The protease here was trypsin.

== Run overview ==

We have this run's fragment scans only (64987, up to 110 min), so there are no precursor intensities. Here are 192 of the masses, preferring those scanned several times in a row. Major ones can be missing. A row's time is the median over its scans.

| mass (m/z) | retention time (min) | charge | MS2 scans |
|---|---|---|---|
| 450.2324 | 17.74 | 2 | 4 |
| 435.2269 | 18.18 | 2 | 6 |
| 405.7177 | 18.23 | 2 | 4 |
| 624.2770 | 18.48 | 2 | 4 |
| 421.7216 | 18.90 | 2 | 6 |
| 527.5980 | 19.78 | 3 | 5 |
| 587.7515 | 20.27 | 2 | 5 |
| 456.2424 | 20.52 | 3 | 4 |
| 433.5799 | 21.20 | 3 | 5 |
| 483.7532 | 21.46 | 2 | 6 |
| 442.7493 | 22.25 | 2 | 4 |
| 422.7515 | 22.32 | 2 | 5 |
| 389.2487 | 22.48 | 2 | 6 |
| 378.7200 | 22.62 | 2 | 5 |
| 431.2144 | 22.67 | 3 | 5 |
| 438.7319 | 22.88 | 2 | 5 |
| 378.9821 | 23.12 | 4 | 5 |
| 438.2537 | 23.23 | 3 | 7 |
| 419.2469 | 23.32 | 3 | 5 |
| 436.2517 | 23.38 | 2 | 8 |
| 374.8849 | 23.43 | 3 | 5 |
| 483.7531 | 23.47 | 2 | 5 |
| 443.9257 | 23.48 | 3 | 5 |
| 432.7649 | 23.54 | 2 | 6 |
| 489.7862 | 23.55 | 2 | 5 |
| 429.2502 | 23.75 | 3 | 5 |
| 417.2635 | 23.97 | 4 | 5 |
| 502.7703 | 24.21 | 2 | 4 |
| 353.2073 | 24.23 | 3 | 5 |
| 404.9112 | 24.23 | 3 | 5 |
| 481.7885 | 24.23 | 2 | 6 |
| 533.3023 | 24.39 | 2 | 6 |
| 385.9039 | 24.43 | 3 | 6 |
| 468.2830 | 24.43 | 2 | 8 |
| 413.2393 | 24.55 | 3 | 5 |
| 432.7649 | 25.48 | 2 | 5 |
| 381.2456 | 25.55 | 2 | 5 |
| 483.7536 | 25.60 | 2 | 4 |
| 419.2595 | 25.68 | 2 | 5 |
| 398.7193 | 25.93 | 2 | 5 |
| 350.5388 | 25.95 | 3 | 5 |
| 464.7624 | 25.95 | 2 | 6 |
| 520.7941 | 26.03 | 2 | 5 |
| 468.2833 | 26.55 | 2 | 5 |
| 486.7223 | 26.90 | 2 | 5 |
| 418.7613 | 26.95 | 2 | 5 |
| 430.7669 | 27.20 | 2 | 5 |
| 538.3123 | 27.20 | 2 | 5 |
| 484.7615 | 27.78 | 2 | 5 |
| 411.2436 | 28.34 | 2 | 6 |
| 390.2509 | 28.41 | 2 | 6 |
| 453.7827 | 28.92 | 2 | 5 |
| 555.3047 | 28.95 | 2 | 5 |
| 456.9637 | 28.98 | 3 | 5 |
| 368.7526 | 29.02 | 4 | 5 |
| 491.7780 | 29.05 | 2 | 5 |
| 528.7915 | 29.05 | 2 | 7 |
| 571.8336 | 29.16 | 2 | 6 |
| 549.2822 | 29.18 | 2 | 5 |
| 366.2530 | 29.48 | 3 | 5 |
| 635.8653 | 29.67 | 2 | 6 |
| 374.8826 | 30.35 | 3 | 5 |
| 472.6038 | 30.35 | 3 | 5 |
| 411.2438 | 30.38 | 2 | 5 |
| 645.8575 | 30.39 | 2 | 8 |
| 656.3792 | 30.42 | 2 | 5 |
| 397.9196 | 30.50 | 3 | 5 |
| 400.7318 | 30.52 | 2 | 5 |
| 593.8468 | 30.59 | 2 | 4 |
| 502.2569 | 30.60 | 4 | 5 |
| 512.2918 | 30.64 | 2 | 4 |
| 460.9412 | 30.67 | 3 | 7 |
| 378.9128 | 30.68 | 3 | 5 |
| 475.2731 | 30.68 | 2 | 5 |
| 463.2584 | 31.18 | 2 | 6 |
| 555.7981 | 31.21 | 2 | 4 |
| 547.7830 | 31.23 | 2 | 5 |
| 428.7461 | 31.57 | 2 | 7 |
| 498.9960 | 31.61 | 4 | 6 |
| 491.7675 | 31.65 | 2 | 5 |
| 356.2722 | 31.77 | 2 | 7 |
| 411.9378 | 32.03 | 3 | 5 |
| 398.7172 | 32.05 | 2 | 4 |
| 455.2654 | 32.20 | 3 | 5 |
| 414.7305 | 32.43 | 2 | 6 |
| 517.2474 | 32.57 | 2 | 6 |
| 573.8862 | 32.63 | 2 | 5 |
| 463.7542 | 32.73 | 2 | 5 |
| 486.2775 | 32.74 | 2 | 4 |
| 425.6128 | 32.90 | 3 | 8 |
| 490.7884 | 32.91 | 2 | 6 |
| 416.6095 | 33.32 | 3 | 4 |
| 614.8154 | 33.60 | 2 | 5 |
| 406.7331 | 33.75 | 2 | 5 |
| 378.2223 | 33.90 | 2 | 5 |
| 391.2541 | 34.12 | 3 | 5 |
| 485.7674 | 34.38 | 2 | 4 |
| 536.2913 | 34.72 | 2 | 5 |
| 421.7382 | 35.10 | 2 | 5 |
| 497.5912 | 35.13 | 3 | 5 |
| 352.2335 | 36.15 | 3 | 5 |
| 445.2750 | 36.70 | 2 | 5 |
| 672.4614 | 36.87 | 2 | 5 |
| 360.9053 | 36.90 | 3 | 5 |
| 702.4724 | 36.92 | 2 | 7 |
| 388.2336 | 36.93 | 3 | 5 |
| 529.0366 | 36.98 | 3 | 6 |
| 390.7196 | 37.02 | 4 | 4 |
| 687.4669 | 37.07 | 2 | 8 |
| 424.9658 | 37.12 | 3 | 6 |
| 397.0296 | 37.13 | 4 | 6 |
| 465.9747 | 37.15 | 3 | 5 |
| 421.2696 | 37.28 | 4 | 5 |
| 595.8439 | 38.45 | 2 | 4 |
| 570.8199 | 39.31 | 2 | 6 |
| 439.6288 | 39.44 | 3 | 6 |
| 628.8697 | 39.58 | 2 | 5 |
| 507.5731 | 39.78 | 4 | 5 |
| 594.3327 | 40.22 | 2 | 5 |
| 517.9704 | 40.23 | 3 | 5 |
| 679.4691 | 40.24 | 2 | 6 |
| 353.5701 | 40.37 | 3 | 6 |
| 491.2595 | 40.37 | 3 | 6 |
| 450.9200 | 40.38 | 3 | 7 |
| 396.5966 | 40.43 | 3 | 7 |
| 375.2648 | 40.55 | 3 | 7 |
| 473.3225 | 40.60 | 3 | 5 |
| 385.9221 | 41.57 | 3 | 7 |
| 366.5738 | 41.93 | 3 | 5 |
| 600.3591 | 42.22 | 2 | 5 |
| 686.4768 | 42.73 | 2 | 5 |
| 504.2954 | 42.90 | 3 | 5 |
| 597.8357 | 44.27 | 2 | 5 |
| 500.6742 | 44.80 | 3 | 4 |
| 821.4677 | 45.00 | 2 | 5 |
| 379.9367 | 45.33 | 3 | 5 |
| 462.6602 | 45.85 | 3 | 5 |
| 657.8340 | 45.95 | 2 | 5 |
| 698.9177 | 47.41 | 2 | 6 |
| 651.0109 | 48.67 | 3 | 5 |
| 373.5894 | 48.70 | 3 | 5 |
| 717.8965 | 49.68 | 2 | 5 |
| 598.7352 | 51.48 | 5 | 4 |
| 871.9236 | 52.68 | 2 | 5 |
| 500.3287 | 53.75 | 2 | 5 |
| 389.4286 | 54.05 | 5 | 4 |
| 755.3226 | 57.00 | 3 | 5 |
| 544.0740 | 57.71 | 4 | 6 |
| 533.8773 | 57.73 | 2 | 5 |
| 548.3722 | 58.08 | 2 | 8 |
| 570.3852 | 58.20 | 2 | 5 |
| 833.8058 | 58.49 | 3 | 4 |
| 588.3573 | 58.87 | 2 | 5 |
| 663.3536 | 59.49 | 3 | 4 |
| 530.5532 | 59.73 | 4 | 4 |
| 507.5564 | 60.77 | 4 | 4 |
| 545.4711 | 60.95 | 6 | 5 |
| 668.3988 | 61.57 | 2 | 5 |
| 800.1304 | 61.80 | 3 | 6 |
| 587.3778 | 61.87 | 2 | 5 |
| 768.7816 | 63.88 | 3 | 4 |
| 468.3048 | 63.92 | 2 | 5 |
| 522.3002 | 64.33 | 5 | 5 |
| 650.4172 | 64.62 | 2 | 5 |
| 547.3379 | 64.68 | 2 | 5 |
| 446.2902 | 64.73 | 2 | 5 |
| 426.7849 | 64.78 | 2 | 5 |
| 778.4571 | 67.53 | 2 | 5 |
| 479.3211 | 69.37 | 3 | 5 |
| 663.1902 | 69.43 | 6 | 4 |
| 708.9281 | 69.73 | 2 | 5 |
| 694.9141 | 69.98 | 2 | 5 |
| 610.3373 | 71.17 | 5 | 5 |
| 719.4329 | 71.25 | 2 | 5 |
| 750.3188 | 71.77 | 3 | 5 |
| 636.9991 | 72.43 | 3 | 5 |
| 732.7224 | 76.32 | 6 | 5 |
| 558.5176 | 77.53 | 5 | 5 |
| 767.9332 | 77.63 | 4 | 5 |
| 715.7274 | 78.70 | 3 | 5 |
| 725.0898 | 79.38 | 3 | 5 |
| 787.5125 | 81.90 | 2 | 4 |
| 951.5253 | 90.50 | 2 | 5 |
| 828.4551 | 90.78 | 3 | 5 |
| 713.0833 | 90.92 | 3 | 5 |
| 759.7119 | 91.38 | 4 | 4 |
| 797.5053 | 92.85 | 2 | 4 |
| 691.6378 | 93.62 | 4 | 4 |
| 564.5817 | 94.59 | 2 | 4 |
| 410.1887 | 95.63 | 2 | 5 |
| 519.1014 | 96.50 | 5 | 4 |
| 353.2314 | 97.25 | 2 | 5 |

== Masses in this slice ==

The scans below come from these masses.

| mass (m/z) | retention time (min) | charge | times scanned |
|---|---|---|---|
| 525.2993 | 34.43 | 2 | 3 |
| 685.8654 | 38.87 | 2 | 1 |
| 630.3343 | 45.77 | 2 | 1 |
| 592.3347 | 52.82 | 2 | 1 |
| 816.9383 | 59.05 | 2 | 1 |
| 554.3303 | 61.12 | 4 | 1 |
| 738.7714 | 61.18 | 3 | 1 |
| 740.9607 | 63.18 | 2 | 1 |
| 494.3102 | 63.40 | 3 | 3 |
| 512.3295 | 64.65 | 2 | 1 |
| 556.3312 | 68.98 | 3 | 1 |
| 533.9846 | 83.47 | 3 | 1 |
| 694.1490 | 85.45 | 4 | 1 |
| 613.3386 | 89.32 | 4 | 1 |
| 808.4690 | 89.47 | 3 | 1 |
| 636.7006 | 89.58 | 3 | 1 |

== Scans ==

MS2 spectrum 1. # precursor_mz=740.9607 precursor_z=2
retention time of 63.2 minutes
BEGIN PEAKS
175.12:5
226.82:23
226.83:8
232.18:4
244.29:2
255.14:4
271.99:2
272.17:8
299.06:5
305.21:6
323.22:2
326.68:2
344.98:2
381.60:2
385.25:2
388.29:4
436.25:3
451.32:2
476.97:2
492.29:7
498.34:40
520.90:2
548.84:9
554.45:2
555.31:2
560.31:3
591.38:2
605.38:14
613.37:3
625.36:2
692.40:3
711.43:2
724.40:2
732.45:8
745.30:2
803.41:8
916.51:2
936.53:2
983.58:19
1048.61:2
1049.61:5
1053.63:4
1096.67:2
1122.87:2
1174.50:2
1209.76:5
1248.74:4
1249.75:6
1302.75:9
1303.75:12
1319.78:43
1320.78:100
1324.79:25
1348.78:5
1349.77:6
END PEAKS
Fragment matches: 175.12 is y1, 272.17 is y2, 385.25 is y3, 498.34 is y4, 613.37 is y5, 436.25 is b1, 983.58 is b3, 1096.67 is b4, 548.84 is b4++, 1209.76 is b5, 605.38 is b5++, 255.14 is y2-NH3, 732.45 is precursor-NH3++, 305.21 is intact tag
First choice: (tmtpro)-MK(tmtpro)DLIPR 95%

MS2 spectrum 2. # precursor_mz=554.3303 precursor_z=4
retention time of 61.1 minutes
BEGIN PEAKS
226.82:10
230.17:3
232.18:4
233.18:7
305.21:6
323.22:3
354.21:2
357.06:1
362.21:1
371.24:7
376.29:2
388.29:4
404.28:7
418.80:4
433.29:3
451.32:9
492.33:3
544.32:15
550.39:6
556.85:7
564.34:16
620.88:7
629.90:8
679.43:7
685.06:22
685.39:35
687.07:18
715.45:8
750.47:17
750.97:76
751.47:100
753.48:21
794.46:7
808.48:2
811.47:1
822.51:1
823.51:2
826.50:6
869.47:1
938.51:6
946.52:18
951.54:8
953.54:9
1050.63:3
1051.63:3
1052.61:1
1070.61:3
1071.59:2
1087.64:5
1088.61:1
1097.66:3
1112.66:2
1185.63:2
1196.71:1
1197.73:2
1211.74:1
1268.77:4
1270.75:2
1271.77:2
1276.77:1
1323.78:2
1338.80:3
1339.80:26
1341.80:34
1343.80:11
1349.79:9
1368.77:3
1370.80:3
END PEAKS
Fragment matches: 371.24 is y3, 1087.64 is y9, 544.32 is y9++, 433.29 is b2++, 564.34 is b4++, 620.88 is b5++, 354.21 is y3-NH3, 362.21 is y6-NH3++, 794.46 is y7-NH3, 1070.61 is y9-NH3, 1185.63 is y10-NH3, 305.21 is intact tag
First choice: (tmtpro)-QK(tmtpro)FDLYANVRPVR 90%

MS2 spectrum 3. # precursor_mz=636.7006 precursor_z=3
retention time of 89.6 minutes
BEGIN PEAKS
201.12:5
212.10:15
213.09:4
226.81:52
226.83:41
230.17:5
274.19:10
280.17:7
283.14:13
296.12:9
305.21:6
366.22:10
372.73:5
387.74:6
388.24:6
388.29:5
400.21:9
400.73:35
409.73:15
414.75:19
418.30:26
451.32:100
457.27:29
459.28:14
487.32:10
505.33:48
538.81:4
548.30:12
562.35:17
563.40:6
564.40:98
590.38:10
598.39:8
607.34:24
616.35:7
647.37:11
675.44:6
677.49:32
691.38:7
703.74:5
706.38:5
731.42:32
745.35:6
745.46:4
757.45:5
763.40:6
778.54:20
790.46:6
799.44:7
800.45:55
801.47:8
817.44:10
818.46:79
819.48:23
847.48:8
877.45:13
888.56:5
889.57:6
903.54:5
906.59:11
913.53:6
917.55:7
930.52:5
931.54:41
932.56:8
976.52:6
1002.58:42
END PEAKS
Fragment matches: 274.19 is y2, 280.17 is y5++, 706.38 is y6, 763.40 is y7, 877.45 is y8, 976.52 is y9, 505.33 is b2, 562.35 is b3, 675.44 is b4, 819.48 is b6, 932.56 is b7, 487.32 is b2-H2O, 801.47 is b6-H2O, 305.21 is intact tag
First choice: (tmtpro)-VTGISGIVNGFIGDVR 90%
Probable co-eluting peptide: (tmtpro)-ISPESLAQTLLK(tmtpro)/3 at m/z 636.73, with 451.32 is y1, 564.40 is y2, 677.49 is y3, 731.42 is b4, 778.54 is y4, 818.46 is b5, 906.59 is y5, 931.54 is b6, 1002.58 is b7

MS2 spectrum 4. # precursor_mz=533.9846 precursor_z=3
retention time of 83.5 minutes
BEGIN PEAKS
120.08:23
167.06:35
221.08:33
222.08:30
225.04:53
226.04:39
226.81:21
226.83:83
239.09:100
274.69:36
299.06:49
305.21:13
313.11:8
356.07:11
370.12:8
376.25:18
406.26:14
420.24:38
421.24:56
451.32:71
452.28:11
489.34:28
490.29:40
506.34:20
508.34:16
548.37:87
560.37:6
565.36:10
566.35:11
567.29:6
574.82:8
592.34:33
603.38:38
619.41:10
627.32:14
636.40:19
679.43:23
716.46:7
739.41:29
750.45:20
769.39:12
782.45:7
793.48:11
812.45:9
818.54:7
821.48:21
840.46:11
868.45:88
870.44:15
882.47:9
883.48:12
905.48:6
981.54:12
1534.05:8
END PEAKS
Fragment matches: 451.32 is y1, 548.37 is y2, 274.69 is y2++, 619.41 is y3, 406.26 is b1, 592.34 is b2, 739.41 is b3, 868.45 is b4, 981.54 is b5, 840.46 is a4, 120.08 is imm F, 305.21 is intact tag
First choice: (tmtpro)-TWFELAPK(tmtpro) 99%
Probable co-eluting peptide: (tmtpro)-NALLAALSHDLR/3 at m/z 533.32, with 490.29 is b2, 603.38 is b3, 627.32 is y5, 716.46 is b4, 882.47 is y8

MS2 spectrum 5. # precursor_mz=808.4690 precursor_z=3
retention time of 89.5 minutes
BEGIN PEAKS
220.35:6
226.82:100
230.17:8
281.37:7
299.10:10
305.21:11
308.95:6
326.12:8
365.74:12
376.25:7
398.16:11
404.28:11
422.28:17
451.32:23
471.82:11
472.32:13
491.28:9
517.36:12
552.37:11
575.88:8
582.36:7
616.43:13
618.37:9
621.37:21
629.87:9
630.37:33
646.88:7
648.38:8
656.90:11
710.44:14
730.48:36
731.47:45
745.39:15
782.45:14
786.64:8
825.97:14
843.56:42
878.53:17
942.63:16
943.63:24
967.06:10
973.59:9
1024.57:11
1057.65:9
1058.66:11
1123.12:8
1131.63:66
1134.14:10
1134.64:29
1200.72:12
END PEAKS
Fragment matches: 973.59 is y9, 1200.72 is y12, 967.06 is y16++, 1024.57 is y17++, 376.25 is b1, 491.28 is b2, 782.45 is b10++, 825.97 is b11++, 305.21 is intact tag
First choice: (tmtpro)-ADNK(tmtpro)GEGGILSLMALAVR 90%

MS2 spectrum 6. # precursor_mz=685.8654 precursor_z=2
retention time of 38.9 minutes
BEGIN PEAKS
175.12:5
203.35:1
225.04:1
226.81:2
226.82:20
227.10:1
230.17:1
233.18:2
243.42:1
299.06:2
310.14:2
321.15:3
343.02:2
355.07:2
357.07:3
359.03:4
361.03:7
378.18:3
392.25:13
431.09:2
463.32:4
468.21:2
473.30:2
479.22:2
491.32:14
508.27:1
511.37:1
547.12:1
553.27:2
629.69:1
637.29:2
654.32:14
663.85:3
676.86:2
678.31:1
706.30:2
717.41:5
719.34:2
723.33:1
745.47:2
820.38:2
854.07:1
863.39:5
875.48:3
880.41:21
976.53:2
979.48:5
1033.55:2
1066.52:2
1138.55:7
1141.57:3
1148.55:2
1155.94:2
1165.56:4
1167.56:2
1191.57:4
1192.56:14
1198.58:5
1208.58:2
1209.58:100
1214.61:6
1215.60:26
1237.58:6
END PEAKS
Fragment matches: 175.12 is y1, 553.27 is y5, 654.32 is y6, 880.41 is y8, 979.48 is y9, 392.25 is b1, 491.32 is b2, 717.41 is b4, 875.48 is b6, 976.53 is b7, 1033.55 is b8, 321.15 is y2-NH3, 378.18 is y3-NH3, 479.22 is y4-NH3, 637.29 is y6-NH3, 863.39 is y8-NH3, 473.30 is b2-H2O, 463.32 is a2, 676.86 is precursor-H2O++
First choice: (tmtpro)-SVPETGTGYR 99%

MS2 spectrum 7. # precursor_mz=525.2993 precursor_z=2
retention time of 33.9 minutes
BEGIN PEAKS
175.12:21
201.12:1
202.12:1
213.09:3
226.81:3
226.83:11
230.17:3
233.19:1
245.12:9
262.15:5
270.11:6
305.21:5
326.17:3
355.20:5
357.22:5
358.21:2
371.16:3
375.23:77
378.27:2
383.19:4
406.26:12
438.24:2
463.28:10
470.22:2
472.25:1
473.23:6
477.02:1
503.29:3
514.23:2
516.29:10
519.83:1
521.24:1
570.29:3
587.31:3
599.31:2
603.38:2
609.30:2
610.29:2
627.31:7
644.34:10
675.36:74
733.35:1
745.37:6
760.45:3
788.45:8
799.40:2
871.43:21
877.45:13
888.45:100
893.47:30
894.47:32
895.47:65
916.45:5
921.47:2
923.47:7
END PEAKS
Fragment matches: 175.12 is y1, 262.15 is y2, 375.23 is y3, 587.31 is y5, 644.34 is y6, 406.26 is b1, 463.28 is b2, 675.36 is b4, 788.45 is b5, 245.12 is y2-NH3, 357.22 is y3-H2O, 358.21 is y3-NH3, 472.25 is y4-H2O, 473.23 is y4-NH3, 570.29 is y5-NH3, 627.31 is y6-NH3, 378.27 is a1, 760.45 is a5, 516.29 is precursor-H2O++, 201.12 is internal-IS, 213.09 is internal-PD, 270.11 is internal-GPD, 326.17 is internal-PDI, 383.19 is internal-GPDI, 305.21 is intact tag
First choice: (tmtpro)-TGPDISR 60%; else (tmtpro)-TGPDLSR 35%
Mass alone cannot separate the I and L versions.

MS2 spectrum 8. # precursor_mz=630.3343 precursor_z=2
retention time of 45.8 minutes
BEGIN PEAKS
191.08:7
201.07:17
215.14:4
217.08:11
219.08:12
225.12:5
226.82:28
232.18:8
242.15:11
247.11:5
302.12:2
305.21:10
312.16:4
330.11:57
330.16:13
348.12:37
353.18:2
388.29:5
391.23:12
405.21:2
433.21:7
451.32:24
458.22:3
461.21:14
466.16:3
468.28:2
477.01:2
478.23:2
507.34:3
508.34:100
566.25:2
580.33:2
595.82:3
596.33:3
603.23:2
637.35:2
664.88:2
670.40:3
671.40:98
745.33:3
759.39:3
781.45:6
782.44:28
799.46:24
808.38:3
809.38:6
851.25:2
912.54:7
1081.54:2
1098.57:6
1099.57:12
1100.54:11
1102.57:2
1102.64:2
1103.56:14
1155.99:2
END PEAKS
Fragment matches: 451.32 is y1, 508.34 is y2, 671.40 is y3, 799.46 is y4, 912.54 is y5, 219.08 is b2, 348.12 is b3, 461.21 is b4, 781.45 is y4-H2O, 782.44 is y4-NH3, 201.07 is b2-H2O, 330.11 is b3-H2O, 191.08 is a2, 433.21 is a4, 217.08 is internal-SE, 242.15 is internal-LQ, 312.16 is internal-SEL-H2O, 330.16 is internal-SEL, 405.21 is internal-LQY, 458.22 is internal-SELQ, 305.21 is intact tag
First choice: MSELQYGK(tmtpro) 99%

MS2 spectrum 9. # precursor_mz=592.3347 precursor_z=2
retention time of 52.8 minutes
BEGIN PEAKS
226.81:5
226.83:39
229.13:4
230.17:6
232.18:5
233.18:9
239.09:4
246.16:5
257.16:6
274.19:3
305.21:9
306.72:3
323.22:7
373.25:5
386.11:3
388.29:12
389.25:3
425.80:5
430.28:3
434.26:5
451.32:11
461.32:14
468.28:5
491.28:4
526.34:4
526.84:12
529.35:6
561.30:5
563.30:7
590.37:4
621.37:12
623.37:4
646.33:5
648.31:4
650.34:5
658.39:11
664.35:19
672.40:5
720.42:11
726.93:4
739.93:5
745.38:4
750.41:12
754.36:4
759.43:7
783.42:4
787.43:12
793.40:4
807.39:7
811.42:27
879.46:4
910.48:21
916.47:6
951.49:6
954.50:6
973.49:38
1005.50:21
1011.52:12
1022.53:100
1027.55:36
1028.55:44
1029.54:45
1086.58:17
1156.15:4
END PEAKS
Fragment matches: 274.19 is y2, 373.25 is y3, 621.37 is y5, 750.41 is y6, 434.26 is b1, 563.30 is b2, 664.35 is b3, 811.42 is b4, 910.48 is b5, 257.16 is y2-NH3, 646.33 is b3-H2O, 793.40 is b4-H2O, 783.42 is a4, 305.21 is intact tag
First choice: (tmtpro)-EETFVVR 95%

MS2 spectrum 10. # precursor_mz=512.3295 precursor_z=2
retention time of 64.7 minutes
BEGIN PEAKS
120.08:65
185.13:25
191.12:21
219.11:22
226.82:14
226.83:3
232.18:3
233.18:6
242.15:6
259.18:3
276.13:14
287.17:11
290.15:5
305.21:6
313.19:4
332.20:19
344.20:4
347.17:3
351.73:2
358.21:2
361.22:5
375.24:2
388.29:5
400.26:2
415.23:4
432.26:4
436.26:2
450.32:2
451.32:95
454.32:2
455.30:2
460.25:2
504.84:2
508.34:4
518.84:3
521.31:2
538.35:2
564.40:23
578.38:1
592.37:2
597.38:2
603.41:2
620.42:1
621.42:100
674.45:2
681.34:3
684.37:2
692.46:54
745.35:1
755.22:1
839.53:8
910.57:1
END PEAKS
Fragment matches: 451.32 is y1, 564.40 is y2, 621.42 is y3, 692.46 is y4, 839.53 is y5, 910.57 is y6, 185.13 is b2, 332.20 is b3, 460.25 is b5, 603.41 is y3-H2O, 674.45 is y4-H2O, 432.26 is a5, 191.12 is internal-AF-CO, 219.11 is internal-AF, 242.15 is internal-AGL, 276.13 is internal-FAG, 290.15 is internal-AFA, 347.17 is internal-AFAG, 120.08 is imm F, 305.21 is intact tag
First choice: LAFAGLK(tmtpro) 70%; else LAFAGIK(tmtpro) 30%
Mass alone cannot separate the I and L versions.

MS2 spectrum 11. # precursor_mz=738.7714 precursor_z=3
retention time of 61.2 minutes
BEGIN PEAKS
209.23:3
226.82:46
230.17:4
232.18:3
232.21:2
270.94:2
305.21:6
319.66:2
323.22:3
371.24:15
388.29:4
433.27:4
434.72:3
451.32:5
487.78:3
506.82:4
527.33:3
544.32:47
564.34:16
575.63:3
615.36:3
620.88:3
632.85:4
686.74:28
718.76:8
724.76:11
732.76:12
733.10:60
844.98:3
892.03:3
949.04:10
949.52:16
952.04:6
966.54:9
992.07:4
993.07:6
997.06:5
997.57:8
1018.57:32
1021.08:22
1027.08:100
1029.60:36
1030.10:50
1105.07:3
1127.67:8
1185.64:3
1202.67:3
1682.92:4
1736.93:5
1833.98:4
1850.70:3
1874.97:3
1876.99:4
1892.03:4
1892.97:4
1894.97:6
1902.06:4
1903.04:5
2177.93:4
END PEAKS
The same neutral mass as scan 2, in a different charge state and at about the same time. The peaks in common include scan 2's b4++, b5++, y3 and y9++.
Fragment matches: 371.24 is y3, 527.33 is y4, 487.78 is y8++, 544.32 is y9++, 1202.67 is y10, 433.27 is b1, 506.82 is b3++, 1127.67 is b4, 564.34 is b4++, 620.88 is b5++, 1185.64 is y10-NH3, 732.76 is precursor-H2O+++, 733.10 is precursor-NH3+++, 305.21 is intact tag
First choice: (tmtpro)-QK(tmtpro)FDLYANVRPVR 99%

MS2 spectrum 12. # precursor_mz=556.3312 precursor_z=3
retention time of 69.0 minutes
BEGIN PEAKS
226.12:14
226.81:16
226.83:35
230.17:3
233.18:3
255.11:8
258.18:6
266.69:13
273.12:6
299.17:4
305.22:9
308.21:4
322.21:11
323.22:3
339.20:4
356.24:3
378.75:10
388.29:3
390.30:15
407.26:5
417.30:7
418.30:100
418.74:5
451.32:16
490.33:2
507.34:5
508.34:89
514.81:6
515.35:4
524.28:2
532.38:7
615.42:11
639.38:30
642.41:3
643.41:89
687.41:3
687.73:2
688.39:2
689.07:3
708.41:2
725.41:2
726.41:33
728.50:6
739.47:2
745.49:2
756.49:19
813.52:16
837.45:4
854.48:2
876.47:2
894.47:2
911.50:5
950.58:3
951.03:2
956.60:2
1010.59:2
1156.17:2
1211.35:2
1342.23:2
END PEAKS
Fragment matches: 451.32 is y1, 508.34 is y2, 639.38 is y3, 726.41 is y4, 854.48 is y5, 911.50 is y6, 418.30 is b1, 515.35 is b2, 643.41 is b3, 756.49 is b4, 813.52 is b5, 490.33 is y2-H2O, 708.41 is y4-H2O, 837.45 is y5-NH3, 418.74 is y5-H2O++, 894.47 is y6-NH3, 739.47 is b4-NH3, 1010.59 is b7-H2O, 390.30 is a1, 615.42 is a3, 728.50 is a4, 226.12 is internal-PQ, 255.11 is internal-GQS-H2O, 273.12 is internal-GQS, 299.17 is internal-QLG, 339.20 is internal-PQL, 524.28 is internal-PQLGQ, 305.22 is intact tag
First choice: (tmtpro)-LPQLGQSMGK(tmtpro) 99%

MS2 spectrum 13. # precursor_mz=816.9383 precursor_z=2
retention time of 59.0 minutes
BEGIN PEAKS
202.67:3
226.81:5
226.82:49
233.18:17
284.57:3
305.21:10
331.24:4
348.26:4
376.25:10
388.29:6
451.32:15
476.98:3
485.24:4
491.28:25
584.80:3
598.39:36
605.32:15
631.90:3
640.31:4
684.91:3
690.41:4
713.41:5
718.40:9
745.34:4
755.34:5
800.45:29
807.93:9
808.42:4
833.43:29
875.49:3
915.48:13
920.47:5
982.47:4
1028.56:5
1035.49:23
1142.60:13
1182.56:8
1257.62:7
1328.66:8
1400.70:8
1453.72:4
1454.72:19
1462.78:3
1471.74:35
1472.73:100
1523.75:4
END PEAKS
Fragment matches: 451.32 is y1, 598.39 is y2, 713.41 is y3, 800.45 is y4, 915.48 is y5, 1028.56 is y6, 1142.60 is y7, 1257.62 is y8, 376.25 is b1, 491.28 is b2, 605.32 is b3, 718.40 is b4, 833.43 is b5, 920.47 is b6, 1035.49 is b7, 1182.56 is b8, 348.26 is a1, 690.41 is a4, 807.93 is precursor-H2O++, 808.42 is precursor-NH3++, 305.21 is intact tag
First choice: (tmtpro)-ADNLDSDFK(tmtpro) 99%

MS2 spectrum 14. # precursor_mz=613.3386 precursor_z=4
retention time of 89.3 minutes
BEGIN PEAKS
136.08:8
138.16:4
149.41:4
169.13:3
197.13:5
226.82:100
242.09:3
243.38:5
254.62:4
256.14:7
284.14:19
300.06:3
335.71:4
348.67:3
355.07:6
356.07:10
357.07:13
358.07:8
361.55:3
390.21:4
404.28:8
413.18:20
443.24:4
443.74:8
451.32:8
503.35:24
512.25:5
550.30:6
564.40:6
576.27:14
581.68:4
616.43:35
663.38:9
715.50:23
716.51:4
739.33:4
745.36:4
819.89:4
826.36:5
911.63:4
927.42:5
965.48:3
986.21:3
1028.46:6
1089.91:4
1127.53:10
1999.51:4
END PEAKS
Fragment matches: 390.21 is y4, 576.27 is y6, 739.33 is y7, 826.36 is y8, 927.42 is y9, 1028.46 is y10, 1127.53 is y11, 819.89 is y15++, 404.28 is b1, 503.35 is b2, 616.43 is b3, 715.50 is b4, 911.63 is b6, 965.48 is y18-H2O++, 413.18 is internal-PWE, 512.25 is internal-VPWE, 136.08 is imm Y
First choice: (tmtpro)-VVLVPVPWEVTTSYGEGASR 99%

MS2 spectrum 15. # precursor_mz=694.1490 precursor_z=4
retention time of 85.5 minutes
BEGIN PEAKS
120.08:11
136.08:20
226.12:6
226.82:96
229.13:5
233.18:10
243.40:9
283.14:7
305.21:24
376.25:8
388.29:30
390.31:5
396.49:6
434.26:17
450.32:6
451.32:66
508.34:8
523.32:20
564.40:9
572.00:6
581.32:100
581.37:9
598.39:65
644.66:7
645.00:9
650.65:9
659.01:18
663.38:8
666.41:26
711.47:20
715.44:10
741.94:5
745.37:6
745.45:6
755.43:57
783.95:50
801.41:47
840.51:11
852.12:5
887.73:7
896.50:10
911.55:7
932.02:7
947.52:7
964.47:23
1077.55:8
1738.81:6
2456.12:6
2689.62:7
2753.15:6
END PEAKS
Fragment matches: 451.32 is y1, 598.39 is y2, 711.47 is y3, 840.51 is y4, 911.55 is y5, 376.25 is b1, 523.32 is b2, 801.41 is b4, 964.47 is b5, 1077.55 is b6, 755.43 is b7++, 783.95 is b8++, 896.50 is b10++, 932.02 is b11++, 226.12 is internal-PQ, 283.14 is internal-GPQ, 715.44 is internal-K(tmtpro)GPQ, 120.08 is imm F, 136.08 is imm Y, 305.21 is intact tag
First choice: (tmtpro)-AFYDYLK(tmtpro)GPQAAEIFK(tmtpro) 99%

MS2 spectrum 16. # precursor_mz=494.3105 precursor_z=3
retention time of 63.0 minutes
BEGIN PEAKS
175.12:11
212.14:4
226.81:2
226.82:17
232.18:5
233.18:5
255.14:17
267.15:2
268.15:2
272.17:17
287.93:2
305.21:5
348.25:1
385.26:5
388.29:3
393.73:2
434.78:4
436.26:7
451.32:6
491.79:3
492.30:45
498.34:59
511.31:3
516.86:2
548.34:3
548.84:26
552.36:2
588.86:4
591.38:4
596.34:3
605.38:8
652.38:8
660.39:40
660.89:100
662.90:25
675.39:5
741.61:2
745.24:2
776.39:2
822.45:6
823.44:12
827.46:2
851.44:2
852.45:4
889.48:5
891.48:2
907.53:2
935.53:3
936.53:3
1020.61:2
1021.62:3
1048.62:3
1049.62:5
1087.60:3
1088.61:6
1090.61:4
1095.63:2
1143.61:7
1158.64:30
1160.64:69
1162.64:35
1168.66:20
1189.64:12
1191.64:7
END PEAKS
Same neutral mass as scan 1, at another charge and at about the same time. Recurring here: scan 1's b1, b4++, b5++, y1, y2, y3 and y4.
Fragment matches: 175.12 is y1, 272.17 is y2, 385.26 is y3, 498.34 is y4, 436.26 is b1, 434.78 is b2++, 492.30 is b3++, 548.84 is b4++, 605.38 is b5++, 255.14 is y2-NH3, 596.34 is y5-NH3, 305.21 is intact tag
First choice: (tmtpro)-MK(tmtpro)DLIPR 95%

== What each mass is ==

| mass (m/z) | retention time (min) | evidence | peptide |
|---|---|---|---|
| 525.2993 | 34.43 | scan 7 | (tmtpro)-TGPDISR (I or L uncertain) |
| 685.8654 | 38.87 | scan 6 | (tmtpro)-SVPETGTGYR |
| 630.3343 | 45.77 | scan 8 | MSELQYGK(tmtpro) |
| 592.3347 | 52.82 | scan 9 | (tmtpro)-EETFVVR |
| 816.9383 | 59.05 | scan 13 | (tmtpro)-ADNLDSDFK(tmtpro) |
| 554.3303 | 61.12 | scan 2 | (tmtpro)-QK(tmtpro)FDLYANVRPVR |
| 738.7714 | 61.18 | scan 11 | (tmtpro)-QK(tmtpro)FDLYANVRPVR |
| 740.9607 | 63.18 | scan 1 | (tmtpro)-MK(tmtpro)DLIPR |
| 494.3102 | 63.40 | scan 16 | (tmtpro)-MK(tmtpro)DLIPR |
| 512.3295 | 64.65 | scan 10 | LAFAGLK(tmtpro) (I or L uncertain) |
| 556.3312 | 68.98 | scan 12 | (tmtpro)-LPQLGQSMGK(tmtpro) |
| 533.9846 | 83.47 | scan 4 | (tmtpro)-TWFELAPK(tmtpro) |
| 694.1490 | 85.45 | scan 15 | (tmtpro)-AFYDYLK(tmtpro)GPQAAEIFK(tmtpro) |
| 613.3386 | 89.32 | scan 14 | (tmtpro)-VVLVPVPWEVTTSYGEGASR |
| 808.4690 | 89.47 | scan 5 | (tmtpro)-ADNK(tmtpro)GEGGILSLMALAVR |
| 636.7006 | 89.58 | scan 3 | (tmtpro)-VTGISGIVNGFIGDVR |